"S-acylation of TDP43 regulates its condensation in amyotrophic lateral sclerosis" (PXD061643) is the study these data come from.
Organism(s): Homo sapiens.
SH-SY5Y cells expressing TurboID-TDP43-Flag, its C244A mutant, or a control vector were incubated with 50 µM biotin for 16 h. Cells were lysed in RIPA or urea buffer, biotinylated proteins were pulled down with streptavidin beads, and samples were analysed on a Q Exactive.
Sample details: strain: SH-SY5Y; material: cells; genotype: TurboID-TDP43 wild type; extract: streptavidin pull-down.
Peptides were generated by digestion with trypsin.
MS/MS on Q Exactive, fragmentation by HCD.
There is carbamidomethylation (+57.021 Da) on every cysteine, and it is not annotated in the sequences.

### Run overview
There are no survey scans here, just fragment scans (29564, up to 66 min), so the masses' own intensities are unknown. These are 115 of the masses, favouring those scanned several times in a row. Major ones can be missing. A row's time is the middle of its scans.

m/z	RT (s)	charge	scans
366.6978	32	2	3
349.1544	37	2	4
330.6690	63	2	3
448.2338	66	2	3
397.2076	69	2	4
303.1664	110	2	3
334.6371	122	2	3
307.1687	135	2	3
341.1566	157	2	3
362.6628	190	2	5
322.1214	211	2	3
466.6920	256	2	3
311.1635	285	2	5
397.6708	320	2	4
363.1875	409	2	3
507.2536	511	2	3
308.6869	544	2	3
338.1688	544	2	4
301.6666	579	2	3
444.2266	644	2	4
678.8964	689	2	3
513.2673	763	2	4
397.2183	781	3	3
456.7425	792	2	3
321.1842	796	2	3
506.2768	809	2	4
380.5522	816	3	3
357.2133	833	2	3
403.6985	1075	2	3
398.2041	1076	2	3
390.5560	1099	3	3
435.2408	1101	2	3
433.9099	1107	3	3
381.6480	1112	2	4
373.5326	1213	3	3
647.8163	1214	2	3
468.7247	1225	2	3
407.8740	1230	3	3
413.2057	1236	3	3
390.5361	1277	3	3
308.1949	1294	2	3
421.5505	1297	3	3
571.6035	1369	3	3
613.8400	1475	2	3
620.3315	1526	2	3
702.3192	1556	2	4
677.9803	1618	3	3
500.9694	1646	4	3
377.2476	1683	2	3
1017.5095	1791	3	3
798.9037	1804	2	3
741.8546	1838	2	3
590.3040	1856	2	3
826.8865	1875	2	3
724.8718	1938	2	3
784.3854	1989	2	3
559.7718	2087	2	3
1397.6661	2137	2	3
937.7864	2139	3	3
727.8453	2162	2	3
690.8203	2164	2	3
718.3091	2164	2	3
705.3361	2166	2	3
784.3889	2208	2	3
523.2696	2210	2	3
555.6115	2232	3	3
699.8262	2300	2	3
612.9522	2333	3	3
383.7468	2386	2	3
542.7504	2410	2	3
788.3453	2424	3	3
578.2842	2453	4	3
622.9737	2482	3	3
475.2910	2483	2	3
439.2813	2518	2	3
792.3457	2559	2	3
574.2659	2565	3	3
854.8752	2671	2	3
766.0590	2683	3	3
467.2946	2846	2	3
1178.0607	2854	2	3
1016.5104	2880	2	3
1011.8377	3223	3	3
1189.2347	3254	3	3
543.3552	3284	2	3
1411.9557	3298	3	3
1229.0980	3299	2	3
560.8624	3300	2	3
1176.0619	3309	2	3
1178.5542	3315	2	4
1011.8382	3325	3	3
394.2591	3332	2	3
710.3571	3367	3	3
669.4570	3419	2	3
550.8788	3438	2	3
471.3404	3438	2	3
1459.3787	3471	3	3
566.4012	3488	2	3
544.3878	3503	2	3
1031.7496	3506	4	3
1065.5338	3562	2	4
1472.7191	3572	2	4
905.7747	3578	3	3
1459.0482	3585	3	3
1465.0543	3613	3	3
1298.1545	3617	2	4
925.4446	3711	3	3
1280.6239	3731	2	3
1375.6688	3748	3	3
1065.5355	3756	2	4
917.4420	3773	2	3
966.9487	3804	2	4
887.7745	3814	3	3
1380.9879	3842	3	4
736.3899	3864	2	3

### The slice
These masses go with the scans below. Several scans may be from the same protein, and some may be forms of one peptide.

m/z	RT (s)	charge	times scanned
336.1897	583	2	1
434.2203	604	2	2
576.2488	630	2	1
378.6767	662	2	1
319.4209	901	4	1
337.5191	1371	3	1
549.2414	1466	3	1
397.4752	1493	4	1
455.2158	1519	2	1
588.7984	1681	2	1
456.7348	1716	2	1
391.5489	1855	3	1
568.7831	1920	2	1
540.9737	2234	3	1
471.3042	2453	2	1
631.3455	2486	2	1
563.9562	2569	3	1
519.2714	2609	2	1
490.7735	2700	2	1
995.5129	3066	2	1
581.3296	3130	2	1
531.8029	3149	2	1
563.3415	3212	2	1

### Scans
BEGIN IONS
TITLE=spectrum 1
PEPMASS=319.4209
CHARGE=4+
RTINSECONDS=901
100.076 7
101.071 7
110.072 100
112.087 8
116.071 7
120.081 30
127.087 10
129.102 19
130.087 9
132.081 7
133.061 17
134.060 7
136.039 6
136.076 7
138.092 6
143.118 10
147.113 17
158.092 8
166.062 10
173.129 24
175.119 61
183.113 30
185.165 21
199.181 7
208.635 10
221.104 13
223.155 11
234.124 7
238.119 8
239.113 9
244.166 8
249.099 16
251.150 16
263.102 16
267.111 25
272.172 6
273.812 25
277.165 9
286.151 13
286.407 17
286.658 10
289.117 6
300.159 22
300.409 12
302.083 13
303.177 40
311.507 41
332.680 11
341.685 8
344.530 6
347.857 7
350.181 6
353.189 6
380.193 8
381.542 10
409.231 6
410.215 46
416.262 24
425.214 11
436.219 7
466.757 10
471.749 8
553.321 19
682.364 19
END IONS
What it could be:
* DQVLHEHIQR (99%)
From: GTPase-activating protein and VPS9 domain-containing protein 1 (GAPVD1, Q14C86)
Identified fragments: Q immonium (101.07), H immonium (110.07), R-NH3 immonium (112.09), y1-NH3 (158.09), y1 (175.12), y3++ (208.64), internal-LH-CO (223.16), internal-HE-CO (239.11), internal-HE-H2O (249.10), internal-LH (251.15), internal-HE (267.11), y6+++ (273.81), y4++ (277.17), y2-NH3 (286.15), y2 (303.18), y7+++ (311.51), y5-H2O++ (332.68), y5++ (341.69), y8+++ (344.53), internal-LHE (380.19), y6++ (410.22), y3 (416.26), y7++ (466.76), y4 (553.32), y5 (682.36)

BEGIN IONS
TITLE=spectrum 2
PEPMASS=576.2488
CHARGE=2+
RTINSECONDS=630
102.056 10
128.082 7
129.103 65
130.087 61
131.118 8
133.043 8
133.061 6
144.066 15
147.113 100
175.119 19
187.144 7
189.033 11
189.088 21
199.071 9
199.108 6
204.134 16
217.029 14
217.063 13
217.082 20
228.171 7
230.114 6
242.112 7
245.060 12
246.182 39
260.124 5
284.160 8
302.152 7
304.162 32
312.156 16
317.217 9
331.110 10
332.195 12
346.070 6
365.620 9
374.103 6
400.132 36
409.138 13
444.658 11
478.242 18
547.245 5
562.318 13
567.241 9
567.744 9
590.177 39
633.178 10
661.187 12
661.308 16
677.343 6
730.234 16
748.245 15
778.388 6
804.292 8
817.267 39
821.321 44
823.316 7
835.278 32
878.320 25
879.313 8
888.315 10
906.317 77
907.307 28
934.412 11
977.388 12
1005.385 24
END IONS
What it could be:
* M[Oxidation]D[Dehydrated]ETDASSAVK (80%)
* M[Oxidation]DE[Dehydrated]TDASSAVK (10%)
These differ only in where the modification sits.
From: TAR DNA-binding protein 43 (TARDBP, Q13148)
Identified fragments for the leading candidate: E immonium (102.06), y1-H2O (129.10), y1-NH3 (130.09), y1 (147.11), internal-TD-CO (189.09), internal-TD-H2O (199.07), a2 (217.06), internal-TD (217.08), y2-H2O (228.17), b2 (245.06), y2 (246.18), y3 (317.22), b3 (374.10), y6 (562.32), precursor-H2O++ (567.24), precursor-H2O++ isotope (567.74), b5 (590.18), y7 (677.34), b7-H2O (730.23), b7 (748.25), y8 (778.39), b8-H2O (817.27), b8 (835.28), a9 (878.32), b9-H2O (888.32), b9 (906.32), a10 (977.39), b10 (1005.39)

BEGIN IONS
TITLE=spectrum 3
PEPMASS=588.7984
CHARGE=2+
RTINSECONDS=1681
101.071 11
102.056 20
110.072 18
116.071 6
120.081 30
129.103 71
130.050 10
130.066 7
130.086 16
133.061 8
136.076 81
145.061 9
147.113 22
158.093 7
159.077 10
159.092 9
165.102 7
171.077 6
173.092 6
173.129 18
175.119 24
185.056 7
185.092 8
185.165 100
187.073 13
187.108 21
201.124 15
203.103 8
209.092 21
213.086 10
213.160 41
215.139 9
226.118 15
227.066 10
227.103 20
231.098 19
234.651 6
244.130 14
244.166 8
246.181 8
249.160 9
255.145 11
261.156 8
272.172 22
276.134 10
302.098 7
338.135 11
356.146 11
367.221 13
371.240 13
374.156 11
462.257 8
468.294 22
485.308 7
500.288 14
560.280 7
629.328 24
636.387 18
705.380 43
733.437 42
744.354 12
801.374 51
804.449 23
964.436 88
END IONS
What it could be:
* VLYGDEEVPR (99%)
From: Filamin-A (FLNA, P21333)
Identified fragments: E immonium (102.06), Y immonium (136.08), y1-NH3 (158.09), y1 (175.12), a2 (185.17), b2 (213.16), y2-NH3 (255.15), y2 (272.17), internal-GDE (302.10), y3 (371.24), y4 (500.29), y5 (629.33), y6 (744.35), y7 (801.37), y8 (964.44)

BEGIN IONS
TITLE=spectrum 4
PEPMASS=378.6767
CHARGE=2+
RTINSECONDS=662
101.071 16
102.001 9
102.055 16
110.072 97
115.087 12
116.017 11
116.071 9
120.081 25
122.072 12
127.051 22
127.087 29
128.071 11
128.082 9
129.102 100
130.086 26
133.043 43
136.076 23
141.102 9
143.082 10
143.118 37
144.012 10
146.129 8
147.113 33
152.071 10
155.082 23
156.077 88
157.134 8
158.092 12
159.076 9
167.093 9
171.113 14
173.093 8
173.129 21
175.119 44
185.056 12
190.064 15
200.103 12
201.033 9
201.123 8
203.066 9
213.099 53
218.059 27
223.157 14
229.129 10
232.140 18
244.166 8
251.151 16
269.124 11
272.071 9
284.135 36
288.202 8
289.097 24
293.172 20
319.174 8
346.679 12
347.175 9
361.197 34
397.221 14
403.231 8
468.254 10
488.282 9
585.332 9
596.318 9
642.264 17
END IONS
What it could be:
* CGAALAGH (99%)
From: DNA-dependent protein kinase catalytic subunit (PRKDC, P78527)
Identified fragments: H immonium (110.07), a1 (133.04), y1 (156.08), a2 (190.06), internal-GAA (200.10), y2 (213.10), b2 (218.06), y3 (284.14), b3 (289.10), y4 (397.22), y5 (468.25), y7 (596.32)

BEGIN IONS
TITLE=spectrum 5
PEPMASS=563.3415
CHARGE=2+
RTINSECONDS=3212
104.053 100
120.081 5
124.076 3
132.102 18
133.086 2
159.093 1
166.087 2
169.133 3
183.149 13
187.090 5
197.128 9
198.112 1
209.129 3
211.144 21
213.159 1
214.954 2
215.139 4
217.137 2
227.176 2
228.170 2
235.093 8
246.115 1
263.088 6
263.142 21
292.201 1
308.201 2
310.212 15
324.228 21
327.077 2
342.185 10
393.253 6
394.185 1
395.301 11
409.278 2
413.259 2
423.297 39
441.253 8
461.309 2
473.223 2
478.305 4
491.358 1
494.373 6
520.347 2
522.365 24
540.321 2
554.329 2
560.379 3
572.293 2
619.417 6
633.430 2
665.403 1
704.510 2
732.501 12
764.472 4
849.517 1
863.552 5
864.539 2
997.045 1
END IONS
What it could be:
* VPIIVPIMML (99%)
From: AP-3 complex subunit beta-1 (AP3B1, O00203) (or a close relative)
Identified fragments: M immonium (104.05), y1 (132.10), a2 (169.13), internal-PI-CO (183.15), b2 (197.13), internal-PI (211.14), internal-IV (213.16), internal-II (227.18), internal-MM-CO (235.09), internal-MM (263.09), y2 (263.14), b3-H2O (292.20), b3 (310.21), internal-PII (324.23), internal-PIM (342.19), y3 (394.19), a4 (395.30), b4 (423.30), internal-VPIM (441.25), internal-PIMM (473.22), a5 (494.37), internal-PIIVP (520.35), b5 (522.37), b6 (619.42), internal-PIIVPI (633.43), a7 (704.51), b7 (732.50)

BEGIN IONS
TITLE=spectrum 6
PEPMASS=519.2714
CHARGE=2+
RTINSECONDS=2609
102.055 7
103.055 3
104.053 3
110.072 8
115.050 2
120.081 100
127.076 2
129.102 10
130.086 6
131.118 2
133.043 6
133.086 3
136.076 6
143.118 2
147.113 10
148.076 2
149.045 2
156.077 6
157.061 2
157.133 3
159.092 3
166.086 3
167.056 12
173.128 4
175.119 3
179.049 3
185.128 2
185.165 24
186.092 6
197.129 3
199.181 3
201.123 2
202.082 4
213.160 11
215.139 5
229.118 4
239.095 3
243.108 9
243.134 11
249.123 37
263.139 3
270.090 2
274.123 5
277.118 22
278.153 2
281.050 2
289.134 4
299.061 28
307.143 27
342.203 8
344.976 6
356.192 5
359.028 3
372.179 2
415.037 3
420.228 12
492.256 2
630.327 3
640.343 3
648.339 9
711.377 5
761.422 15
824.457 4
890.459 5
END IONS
What it could be:
* FEIEVLCK (99%)
From: CCR4-NOT transcription complex subunit 1 (CNOT1, A5YKK6)
Identified fragments: E immonium (102.06), F immonium (120.08), y1-H2O (129.10), y1-NH3 (130.09), C(cam) immonium (133.04), y1 (147.11), internal-VL-CO (185.17), internal-EV-CO (201.12), internal-VL (213.16), internal-EI-CO (215.14), internal-EV (229.12), internal-EI (243.13), a2 (249.12), internal-LC (274.12), b2 (277.12), y2-H2O (289.13), y2 (307.14), internal-IEV (342.20), internal-EIE (372.18), y3 (420.23), y5-H2O (630.33), y5 (648.34), y6 (761.42), y7 (890.46)

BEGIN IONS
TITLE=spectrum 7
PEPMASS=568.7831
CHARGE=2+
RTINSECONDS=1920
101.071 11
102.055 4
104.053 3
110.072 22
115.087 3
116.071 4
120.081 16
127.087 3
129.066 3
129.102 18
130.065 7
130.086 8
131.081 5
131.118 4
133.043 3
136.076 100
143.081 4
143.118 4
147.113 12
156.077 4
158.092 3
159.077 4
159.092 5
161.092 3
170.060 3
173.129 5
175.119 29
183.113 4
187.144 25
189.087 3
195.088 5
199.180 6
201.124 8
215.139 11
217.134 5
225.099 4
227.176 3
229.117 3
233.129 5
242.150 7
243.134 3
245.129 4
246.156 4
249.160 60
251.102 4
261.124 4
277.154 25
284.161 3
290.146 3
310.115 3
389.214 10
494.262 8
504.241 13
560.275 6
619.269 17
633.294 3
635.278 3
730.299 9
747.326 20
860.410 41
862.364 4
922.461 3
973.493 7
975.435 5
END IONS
What it could be:
* YLLQDDVDR (99%)
From: DNA-dependent protein kinase catalytic subunit (PRKDC, P78527)
Identified fragments: Q immonium (101.07), Y immonium (136.08), y1-NH3 (158.09), y1 (175.12), internal-LL-CO (199.18), internal-LL (227.18), internal-LQ (242.15), a2 (249.16), b2 (277.15), y2 (290.15), y3 (389.21), y4 (504.24), precursor-NH3++ (560.28), y5 (619.27), y6-NH3 (730.30), y6 (747.33), y7 (860.41), y8 (973.49)

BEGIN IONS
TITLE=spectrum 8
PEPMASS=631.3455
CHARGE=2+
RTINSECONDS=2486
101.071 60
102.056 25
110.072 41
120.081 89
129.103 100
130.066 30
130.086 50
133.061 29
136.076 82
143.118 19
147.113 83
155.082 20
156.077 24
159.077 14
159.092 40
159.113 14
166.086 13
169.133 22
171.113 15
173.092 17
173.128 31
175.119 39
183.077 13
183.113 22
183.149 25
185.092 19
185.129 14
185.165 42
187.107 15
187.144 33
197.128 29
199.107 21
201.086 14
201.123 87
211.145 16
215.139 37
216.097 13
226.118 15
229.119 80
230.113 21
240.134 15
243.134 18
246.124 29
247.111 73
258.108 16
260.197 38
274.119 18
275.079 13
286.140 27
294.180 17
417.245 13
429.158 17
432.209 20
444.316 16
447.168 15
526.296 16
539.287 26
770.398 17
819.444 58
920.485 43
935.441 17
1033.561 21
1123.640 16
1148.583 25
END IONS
What it could be:
* LDLTNCTAILK (99%)
From: Kelch repeat and BTB domain-containing protein 6 (KBTBD6, Q86V97) (or a close relative)
Identified fragments: y1-H2O (129.10), y1-NH3 (130.09), y1 (147.11), a2 (201.12), b2 (229.12), y2 (260.20), y4 (444.32), internal-NCTA (447.17), b5-H2O (539.29), y7 (819.44), y8 (920.49), y9 (1033.56), y10 (1148.58)

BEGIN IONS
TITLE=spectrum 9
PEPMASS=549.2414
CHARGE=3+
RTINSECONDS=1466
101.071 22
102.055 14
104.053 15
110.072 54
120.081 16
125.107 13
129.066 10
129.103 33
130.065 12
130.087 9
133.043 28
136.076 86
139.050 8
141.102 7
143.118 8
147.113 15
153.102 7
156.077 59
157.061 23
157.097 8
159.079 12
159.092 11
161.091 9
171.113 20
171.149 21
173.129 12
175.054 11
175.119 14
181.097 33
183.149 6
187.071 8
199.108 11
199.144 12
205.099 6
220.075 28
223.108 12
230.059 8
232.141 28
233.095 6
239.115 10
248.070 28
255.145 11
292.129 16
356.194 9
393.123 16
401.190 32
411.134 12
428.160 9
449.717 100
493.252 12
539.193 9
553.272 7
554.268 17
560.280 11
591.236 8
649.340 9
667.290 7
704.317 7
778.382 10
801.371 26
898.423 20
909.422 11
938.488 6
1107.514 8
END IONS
What it could be:
* CSYQPTMEGVHTVH (99%)
From: Filamin-A (FLNA, P21333)
Identified fragments: Q immonium (101.07), E immonium (102.06), M immonium (104.05), H immonium (110.07), a1 (133.04), Y immonium (136.08), y1 (156.08), a2 (220.08), b2-H2O (230.06), b2 (248.07), y2 (255.15), y3 (356.19), b3-H2O (393.12), b3 (411.13), y4 (493.25), b4 (539.19), y10++ (554.27), y6 (649.34), y7 (778.38), y8 (909.42)

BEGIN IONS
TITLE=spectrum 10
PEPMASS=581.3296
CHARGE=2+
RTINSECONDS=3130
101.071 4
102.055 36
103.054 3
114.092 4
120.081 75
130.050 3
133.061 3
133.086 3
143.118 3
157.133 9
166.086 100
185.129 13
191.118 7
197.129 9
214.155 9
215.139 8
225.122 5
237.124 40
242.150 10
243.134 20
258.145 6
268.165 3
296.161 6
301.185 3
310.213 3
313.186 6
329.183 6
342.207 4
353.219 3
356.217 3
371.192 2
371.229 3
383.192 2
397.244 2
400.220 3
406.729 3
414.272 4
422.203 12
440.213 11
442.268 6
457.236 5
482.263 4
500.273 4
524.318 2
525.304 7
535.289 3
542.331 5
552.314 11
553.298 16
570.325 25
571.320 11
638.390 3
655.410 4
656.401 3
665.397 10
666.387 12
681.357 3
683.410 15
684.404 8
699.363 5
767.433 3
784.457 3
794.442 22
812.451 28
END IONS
What it could be:
* QLASGLLELAF (99%)
From: DNA-dependent protein kinase catalytic subunit (PRKDC, P78527)
Identified fragments: a1 (101.07), E immonium (102.06), F immonium (120.08), internal-LA-CO (157.13), y1 (166.09), internal-LA (185.13), a2 (214.16), internal-LE-CO (215.14), b2-NH3 (225.12), y2 (237.12), b2 (242.15), internal-LE (243.13), internal-SGL (258.15), b3-NH3 (296.16), b3 (313.19), internal-LASG (329.18), internal-LLE (356.22), internal-SGLL (371.23), b4-NH3 (383.19), b4 (400.22), b5-NH3 (440.21), b5 (457.24), a6 (542.33), b6-H2O (552.31), b6-NH3 (553.30), b6 (570.33), a7 (655.41), b7-H2O (665.40), b7-NH3 (666.39), b7 (683.41), a8 (784.46), b8-H2O (794.44), b8 (812.45)

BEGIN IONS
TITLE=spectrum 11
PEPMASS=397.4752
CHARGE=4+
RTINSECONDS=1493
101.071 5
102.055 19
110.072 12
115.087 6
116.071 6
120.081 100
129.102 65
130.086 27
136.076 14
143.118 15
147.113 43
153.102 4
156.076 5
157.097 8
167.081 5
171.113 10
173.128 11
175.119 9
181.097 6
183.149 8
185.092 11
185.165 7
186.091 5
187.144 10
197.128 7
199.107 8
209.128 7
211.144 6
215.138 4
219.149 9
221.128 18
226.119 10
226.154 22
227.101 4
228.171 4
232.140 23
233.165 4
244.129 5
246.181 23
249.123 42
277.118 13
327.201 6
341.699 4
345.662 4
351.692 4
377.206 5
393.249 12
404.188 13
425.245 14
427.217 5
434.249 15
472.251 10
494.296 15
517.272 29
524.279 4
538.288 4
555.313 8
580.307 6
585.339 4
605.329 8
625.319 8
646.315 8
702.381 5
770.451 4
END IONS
What it could be:
* KPTLDKPSPETFVK (99%)
From: Very-long-chain 3-oxoacyl-CoA reductase (HSD17B12, Q53GQ0)
Identified fragments: E immonium (102.06), F immonium (120.08), y1-H2O (129.10), y1-NH3 (130.09), y1 (147.11), y3++ (197.13), b2-NH3 (209.13), b2 (226.15), y2-H2O (228.17), y2 (246.18), b3 (327.20), y6-H2O++ (351.69), y3 (393.25), b8-H2O++ (425.25), internal-PTLD (427.22), b8++ (434.25), y4 (494.30), b5-NH3 (538.29), b5 (555.31), y5-H2O (605.33), y6-H2O (702.38)

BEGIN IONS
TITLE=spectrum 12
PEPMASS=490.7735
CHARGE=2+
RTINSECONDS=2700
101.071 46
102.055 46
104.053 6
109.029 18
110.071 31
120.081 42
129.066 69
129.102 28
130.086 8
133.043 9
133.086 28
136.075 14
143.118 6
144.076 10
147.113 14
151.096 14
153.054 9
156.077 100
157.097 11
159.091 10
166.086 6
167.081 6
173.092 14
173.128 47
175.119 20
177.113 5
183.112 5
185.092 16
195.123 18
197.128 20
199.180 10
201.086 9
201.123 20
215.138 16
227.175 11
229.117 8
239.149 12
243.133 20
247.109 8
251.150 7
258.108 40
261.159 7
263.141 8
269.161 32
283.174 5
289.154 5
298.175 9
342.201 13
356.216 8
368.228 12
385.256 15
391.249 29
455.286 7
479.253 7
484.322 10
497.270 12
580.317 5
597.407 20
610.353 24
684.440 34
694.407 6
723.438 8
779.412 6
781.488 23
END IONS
What it could be:
* GAEILEVLH (99%)
From: 26S proteasome non-ATPase regulatory subunit 6 (PSMD6, Q15008)
Identified fragments: a2 (101.07), E immonium (102.06), H immonium (110.07), b2 (129.07), y1 (156.08), y2-H2O (251.15), b3 (258.11), y2 (269.16), internal-LEV (342.20), internal-EIL (356.22), y3 (368.23), internal-ILEV (455.29), y4 (497.27), y5 (610.35), y6 (723.44)

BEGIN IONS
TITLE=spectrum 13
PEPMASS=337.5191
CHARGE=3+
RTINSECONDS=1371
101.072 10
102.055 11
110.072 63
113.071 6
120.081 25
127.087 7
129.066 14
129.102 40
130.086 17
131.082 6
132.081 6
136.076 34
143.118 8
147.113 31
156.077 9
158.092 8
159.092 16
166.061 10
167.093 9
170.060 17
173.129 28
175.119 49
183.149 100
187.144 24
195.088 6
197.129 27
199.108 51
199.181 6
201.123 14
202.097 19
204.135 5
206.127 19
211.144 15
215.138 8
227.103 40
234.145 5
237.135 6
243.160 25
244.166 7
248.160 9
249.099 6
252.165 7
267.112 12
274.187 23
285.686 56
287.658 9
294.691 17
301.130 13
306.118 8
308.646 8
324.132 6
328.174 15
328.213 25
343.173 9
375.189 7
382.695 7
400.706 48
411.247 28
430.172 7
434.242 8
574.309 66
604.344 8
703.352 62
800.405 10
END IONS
What it could be:
* PLPEYHVR (99%)
From: DNA-dependent protein kinase catalytic subunit (PRKDC, P78527)
Identified fragments: E immonium (102.06), H immonium (110.07), Y immonium (136.08), y1-NH3 (158.09), y1 (175.12), a2 (183.15), internal-PE-CO (199.11), y3++ (206.13), b2 (211.14), internal-PE (227.10), internal-HV (237.14), y2 (274.19), y4++ (287.66), internal-YH (301.13), y5-H2O++ (343.17), y6++ (400.71), y3 (411.25), internal-EYH (430.17), y4 (574.31), y5 (703.35), y6 (800.41)

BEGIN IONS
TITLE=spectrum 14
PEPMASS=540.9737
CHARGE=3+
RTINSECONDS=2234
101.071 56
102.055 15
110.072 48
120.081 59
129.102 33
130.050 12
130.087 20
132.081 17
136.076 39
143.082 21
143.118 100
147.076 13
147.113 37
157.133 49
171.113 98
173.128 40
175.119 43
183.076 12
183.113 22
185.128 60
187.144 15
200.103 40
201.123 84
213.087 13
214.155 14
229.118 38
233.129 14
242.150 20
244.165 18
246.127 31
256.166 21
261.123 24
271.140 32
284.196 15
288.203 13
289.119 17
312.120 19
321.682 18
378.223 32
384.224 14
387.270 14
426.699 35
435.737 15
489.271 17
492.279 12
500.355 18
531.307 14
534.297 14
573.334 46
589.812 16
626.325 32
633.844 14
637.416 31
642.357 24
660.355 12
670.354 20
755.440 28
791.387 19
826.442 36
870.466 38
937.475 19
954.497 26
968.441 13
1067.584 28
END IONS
What it could be:
* VALAAQLQSIHENVK (99%)
From: Nucleoporin p58/p45 (NUP58, Q9BVL2)
Identified fragments: Q immonium (101.07), E immonium (102.06), H immonium (110.07), y1-H2O (129.10), y1-NH3 (130.09), a2 (143.12), y1 (147.11), b2 (171.11), internal-ALA (256.17), internal-AAQ (271.14), b3 (284.20), internal-LAAQ (384.22), y4 (489.27), y9++ (534.30), y10-NH3++ (589.81), y5 (626.33), y11++ (633.84), y12-H2O++ (660.36), y7 (826.44), y8-NH3 (937.48), y8 (954.50), y9 (1067.58)

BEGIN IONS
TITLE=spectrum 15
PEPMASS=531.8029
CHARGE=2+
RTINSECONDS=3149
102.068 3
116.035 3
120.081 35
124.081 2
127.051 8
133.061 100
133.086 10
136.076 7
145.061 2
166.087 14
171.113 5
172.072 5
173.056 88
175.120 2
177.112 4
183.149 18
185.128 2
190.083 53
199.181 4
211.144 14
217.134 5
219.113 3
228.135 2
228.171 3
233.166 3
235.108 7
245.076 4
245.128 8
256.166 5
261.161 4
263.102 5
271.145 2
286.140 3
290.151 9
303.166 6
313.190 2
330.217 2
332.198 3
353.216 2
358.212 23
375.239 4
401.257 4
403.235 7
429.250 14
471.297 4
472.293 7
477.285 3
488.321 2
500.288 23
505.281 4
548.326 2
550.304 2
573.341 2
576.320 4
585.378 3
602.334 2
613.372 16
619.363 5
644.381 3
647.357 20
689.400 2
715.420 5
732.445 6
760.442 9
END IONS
What it could be:
* FPIFAALLGN (99%)
From: Constitutive coactivator of PPAR-gamma-like protein 1 (FAM120A, Q9NZB2) (or a close relative)
Identified fragments: y1-NH3 (116.04), F immonium (120.08), y1 (133.06), internal-LG (171.11), y2-H2O (172.07), y2-NH3 (173.06), internal-PI-CO (183.15), internal-AL (185.13), y2 (190.08), internal-PI (211.14), a2 (217.13), internal-FA (219.11), internal-IF-CO (233.17), b2 (245.13), internal-AAL (256.17), internal-IF (261.16), y3-NH3 (286.14), internal-FAA (290.15), y3 (303.17), a3 (330.22), internal-IFA (332.20), b3 (358.21), internal-IFAA (403.24), internal-PIFA (429.25), a4 (477.29), internal-PIFAA (500.29), b4 (505.28), a5 (548.33), b5 (576.32), internal-PIFAAL (613.37), a6 (619.36), b6 (647.36), a7 (732.45), b7 (760.44)

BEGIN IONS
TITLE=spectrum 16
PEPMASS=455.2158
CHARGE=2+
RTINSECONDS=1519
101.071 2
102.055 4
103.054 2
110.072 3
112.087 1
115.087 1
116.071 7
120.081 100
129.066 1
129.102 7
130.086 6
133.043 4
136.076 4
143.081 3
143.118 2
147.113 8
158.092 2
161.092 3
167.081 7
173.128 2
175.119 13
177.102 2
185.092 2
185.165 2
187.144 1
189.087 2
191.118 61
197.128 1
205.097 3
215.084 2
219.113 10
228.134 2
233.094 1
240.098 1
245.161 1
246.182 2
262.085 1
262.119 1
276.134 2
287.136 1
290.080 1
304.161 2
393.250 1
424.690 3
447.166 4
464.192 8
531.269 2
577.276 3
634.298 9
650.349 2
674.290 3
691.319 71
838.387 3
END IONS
What it could be:
* AFGGLCER (99%)
From: DNA-dependent protein kinase catalytic subunit (PRKDC, P78527)
Identified fragments: E immonium (102.06), R-NH3 immonium (112.09), F immonium (120.08), C(cam) immonium (133.04), y1-NH3 (158.09), y1 (175.12), internal-FG-CO (177.10), a2 (191.12), internal-FG (205.10), b2 (219.11), internal-GGL (228.13), internal-CE-CO (262.09), internal-FGG (262.12), b3 (276.13), y2-NH3 (287.14), internal-CE (290.08), y2 (304.16), y3-NH3 (447.17), y3 (464.19), y4 (577.28), y5 (634.30), y6-NH3 (674.29), y6 (691.32), y7 (838.39)

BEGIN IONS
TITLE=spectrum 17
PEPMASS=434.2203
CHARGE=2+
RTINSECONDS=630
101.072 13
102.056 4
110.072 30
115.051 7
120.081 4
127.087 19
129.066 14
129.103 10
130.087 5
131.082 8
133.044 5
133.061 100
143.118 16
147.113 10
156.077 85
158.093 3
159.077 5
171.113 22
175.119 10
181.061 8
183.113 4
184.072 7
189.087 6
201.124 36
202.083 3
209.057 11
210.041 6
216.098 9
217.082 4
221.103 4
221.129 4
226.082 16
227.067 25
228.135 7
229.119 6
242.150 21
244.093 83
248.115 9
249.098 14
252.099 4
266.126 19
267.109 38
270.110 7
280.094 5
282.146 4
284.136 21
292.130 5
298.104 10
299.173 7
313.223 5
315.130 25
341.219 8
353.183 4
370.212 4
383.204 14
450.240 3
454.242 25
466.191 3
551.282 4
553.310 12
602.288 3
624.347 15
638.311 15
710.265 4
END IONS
What it could be:
* DQAVAVQH (99%)
From: DNA-dependent protein kinase catalytic subunit (PRKDC, P78527)
Identified fragments: Q immonium (101.07), H immonium (110.07), internal-AV-CO (143.12), y1 (156.08), internal-AV (171.11), a2 (216.10), b2-H2O (226.08), b2-NH3 (227.07), internal-VQ (228.14), internal-AVA (242.15), b2 (244.09), y2-H2O (266.13), y2-NH3 (267.11), y2 (284.14), b3-NH3 (298.10), internal-QAV (299.17), b3 (315.13), internal-AVAV (341.22), internal-QAVA (370.21), y3 (383.20), y4 (454.24), y5 (553.31), y6 (624.35)

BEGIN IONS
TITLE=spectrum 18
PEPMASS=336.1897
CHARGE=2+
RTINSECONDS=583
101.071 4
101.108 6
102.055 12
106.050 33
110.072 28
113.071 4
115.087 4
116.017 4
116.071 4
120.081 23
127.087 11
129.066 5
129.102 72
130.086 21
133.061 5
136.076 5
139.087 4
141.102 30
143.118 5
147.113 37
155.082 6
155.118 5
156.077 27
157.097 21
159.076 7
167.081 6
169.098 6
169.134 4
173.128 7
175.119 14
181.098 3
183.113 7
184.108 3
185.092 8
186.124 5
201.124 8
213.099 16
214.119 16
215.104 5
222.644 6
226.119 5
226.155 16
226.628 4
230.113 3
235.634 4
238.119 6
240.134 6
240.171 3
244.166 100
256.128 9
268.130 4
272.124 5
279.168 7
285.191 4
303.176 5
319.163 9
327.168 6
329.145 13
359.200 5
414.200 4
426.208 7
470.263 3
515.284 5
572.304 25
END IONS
What it could be:
* VGGVDPK (95%)
From: CCR4-NOT transcription complex subunit 1 (CNOT1, A5YKK6)
Identified fragments: K immonium (101.11), a2 (129.10), y1-NH3 (130.09), b2-H2O (139.09), y1 (147.11), b2 (157.10), a3 (186.12), b3 (214.12), internal-VD (215.10), y2-H2O (226.16), y2 (244.17), internal-GVD (272.12), internal-GGVD (329.15), y5 (515.28), y6 (572.30)

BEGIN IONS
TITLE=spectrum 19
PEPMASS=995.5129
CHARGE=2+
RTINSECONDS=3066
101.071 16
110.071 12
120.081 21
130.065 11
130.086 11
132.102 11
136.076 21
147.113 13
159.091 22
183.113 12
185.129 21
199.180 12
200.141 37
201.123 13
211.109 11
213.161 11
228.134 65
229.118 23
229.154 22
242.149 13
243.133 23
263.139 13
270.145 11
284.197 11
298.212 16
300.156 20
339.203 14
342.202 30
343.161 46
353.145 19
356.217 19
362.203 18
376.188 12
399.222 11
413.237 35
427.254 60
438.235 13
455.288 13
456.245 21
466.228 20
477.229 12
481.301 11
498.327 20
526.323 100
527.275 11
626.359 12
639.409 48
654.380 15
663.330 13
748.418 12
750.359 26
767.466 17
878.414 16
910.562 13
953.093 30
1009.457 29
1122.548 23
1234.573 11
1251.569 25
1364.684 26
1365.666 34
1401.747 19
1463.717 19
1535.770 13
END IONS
What it could be:
* NLDLAVLELMQSSVDNTK (99%)
From: DNA-dependent protein kinase catalytic subunit (PRKDC, P78527)
Identified fragments: Q immonium (101.07), y1-NH3 (130.09), y1 (147.11), a2 (200.14), b2-NH3 (211.11), b2 (228.13), internal-LAV (284.20), internal-DLA (300.16), internal-LDL (342.20), b3 (343.16), internal-LEL (356.22), y3 (362.20), internal-DLAV (399.22), internal-LDLA (413.24), b4-H2O (438.24), internal-VLEL (455.29), b4 (456.25), y4 (477.23), b5 (527.28), b6 (626.36), y6 (663.33), y7 (750.36), y8 (878.41), y9 (1009.46), y10 (1122.55), y11-NH3 (1234.57), y11 (1251.57), y12 (1364.68), y13 (1463.72)

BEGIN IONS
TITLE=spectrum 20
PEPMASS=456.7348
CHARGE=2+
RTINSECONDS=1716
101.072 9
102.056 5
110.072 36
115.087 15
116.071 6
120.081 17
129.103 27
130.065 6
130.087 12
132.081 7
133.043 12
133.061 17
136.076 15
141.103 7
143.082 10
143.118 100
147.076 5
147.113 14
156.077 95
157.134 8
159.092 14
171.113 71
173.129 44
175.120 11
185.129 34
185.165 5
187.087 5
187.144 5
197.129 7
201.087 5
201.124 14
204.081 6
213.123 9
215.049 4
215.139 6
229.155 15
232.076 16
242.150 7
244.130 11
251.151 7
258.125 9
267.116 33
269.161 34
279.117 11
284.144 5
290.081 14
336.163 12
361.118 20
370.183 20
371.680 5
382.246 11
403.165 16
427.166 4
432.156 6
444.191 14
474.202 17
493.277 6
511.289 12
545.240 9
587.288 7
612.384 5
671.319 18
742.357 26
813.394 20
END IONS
What it could be:
* VAACELLH (99%)
From: DNA-dependent protein kinase catalytic subunit (PRKDC, P78527)
Identified fragments: E immonium (102.06), H immonium (110.07), internal-AA-CO (115.09), C(cam) immonium (133.04), internal-AA (143.08), a2 (143.12), y1 (156.08), b2 (171.11), internal-AC-CO (204.08), internal-AC (232.08), b3 (242.15), y2-H2O (251.15), y2 (269.16), internal-CE (290.08), y5++ (336.16), internal-ACE (361.12), y6++ (371.68), y3 (382.25), internal-CEL (403.17), internal-AACE (432.16), internal-ACEL (474.20), y4-H2O (493.28), y4 (511.29), y5 (671.32), y6 (742.36), y7 (813.39)

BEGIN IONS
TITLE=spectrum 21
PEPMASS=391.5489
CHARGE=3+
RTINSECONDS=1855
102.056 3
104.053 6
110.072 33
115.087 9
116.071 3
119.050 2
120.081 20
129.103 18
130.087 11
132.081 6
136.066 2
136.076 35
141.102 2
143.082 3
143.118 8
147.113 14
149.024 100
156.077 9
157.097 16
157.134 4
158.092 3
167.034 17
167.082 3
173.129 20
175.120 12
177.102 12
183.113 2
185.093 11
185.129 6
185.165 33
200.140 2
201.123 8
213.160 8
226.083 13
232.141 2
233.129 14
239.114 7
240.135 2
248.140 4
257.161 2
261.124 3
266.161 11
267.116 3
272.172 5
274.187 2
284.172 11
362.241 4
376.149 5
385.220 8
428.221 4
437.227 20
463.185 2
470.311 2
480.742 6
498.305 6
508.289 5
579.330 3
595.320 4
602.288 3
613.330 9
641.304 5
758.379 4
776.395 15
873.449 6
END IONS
What it could be:
* VLSPYDLTHK (99%)
From: Large ribosomal subunit protein uL16m (MRPL16, Q9NX20)
Identified fragments: H immonium (110.07), y1-H2O (129.10), y1-NH3 (130.09), Y immonium (136.08), y1 (147.11), a2 (185.17), b2 (213.16), y2-H2O (266.16), y2 (284.17), internal-PYD (376.15), y3 (385.22), y7-H2O++ (428.22), y7++ (437.23), internal-SPYD (463.19), y8++ (480.74), y4 (498.31), y5-H2O (595.32), y5 (613.33), y6-H2O (758.38), y6 (776.40), y7 (873.45)

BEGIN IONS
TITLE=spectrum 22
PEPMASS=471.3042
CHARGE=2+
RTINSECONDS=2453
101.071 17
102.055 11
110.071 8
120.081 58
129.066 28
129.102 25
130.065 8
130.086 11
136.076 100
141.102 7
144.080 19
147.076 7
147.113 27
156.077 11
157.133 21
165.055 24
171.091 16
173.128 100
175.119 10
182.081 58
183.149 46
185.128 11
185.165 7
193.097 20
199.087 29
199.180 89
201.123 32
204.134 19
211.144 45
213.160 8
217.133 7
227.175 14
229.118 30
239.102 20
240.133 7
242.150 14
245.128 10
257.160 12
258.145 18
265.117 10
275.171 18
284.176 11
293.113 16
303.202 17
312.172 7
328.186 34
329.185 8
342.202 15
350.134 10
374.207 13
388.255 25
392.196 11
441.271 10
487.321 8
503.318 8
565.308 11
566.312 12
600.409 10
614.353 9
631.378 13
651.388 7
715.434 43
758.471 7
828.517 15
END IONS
What it could be:
* IIDLVLQK (99%)
From: Importin-8 (IPO8, O15397)
Identified fragments: Q immonium (101.07), y1-H2O (129.10), y1-NH3 (130.09), y1 (147.11), a2 (199.18), b2 (227.18), y2-H2O (257.16), y2-NH3 (258.15), y2 (275.17), internal-DLV (328.19), b3 (342.20), y3 (388.26), internal-IDLV (441.27), y4 (487.32), y5 (600.41), y6 (715.43), y7 (828.52)

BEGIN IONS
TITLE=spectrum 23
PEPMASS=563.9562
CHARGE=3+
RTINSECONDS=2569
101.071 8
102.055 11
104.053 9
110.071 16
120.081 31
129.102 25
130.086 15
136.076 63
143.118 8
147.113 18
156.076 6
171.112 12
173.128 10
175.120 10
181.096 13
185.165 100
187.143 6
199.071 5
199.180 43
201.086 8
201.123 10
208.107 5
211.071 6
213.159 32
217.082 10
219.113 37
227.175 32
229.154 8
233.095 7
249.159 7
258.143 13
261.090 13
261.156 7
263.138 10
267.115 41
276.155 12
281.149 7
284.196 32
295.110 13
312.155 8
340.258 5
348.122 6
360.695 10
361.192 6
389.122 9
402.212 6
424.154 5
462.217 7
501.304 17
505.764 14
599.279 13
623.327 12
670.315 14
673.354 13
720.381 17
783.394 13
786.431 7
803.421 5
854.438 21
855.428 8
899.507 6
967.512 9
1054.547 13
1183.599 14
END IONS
What it could be:
* VIYMESLALAHADEK (99%)
From: DNA-dependent protein kinase catalytic subunit (PRKDC, P78527)
Identified fragments: E immonium (102.06), M immonium (104.05), H immonium (110.07), y1-H2O (129.10), y1-NH3 (130.09), Y immonium (136.08), y1 (147.11), a2 (185.17), b2 (213.16), y2-H2O (258.14), y2 (276.16), internal-MES (348.12), internal-YME (424.15), y4 (462.22), y5 (599.28), y6 (670.32), y7 (783.39), y8 (854.44), y9 (967.51), y10 (1054.55), y11 (1183.60)

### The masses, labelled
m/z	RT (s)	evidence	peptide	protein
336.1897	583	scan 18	VGGVDPK	CNOT1
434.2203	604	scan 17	DQAVAVQH	PRKDC
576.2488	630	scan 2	M[Oxidation]D[Dehydrated]ETDASSAVK (site uncertain)	TARDBP
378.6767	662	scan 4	CGAALAGH	PRKDC
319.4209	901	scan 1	DQVLHEHIQR	GAPVD1
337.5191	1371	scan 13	PLPEYHVR	PRKDC
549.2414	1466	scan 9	CSYQPTMEGVHTVH	FLNA
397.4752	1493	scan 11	KPTLDKPSPETFVK	HSD17B12
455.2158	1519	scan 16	AFGGLCER	PRKDC
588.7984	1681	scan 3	VLYGDEEVPR	FLNA
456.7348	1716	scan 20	VAACELLH	PRKDC
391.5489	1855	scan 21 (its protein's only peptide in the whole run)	VLSPYDLTHK	MRPL16 (rests on one peptide)
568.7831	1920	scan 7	YLLQDDVDR	PRKDC
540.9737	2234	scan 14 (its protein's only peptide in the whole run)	VALAAQLQSIHENVK	NUP58 (rests on one peptide)
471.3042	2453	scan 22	IIDLVLQK	IPO8
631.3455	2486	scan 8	LDLTNCTAILK	KBTBD6 (or a close relative)
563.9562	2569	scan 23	VIYMESLALAHADEK	PRKDC
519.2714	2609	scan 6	FEIEVLCK	CNOT1
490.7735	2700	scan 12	GAEILEVLH	PSMD6
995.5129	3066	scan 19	NLDLAVLELMQSSVDNTK	PRKDC
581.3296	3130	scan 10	QLASGLLELAF	PRKDC
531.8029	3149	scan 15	FPIFAALLGN	FAM120A (or a close relative)
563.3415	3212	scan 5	VPIIVPIMML	AP3B1 (or a close relative)

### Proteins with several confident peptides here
- Scans 3 and 9: 2 peptides of Filamin-A (FLNA, P21333). These scans cover residues 444-457 and 1523-1532 of its 2647 residues.
- Scans 4, 7, 10, 13, 16, 17, 19, 20 and 23: 9 peptides of DNA-dependent protein kinase catalytic subunit (PRKDC, P78527). These scans cover residues 25-32, 928-935, 1105-1119, 1509-1527, 1574-1591, 3090-3098, 3509-3516 and 3711-3718 of its 4128 residues.
- Scans 6 and 18: 2 peptides of CCR4-NOT transcription complex subunit 1 (CNOT1, A5YKK6). These scans cover residues 1281-1288 and 1561-1567 of its 2376 residues.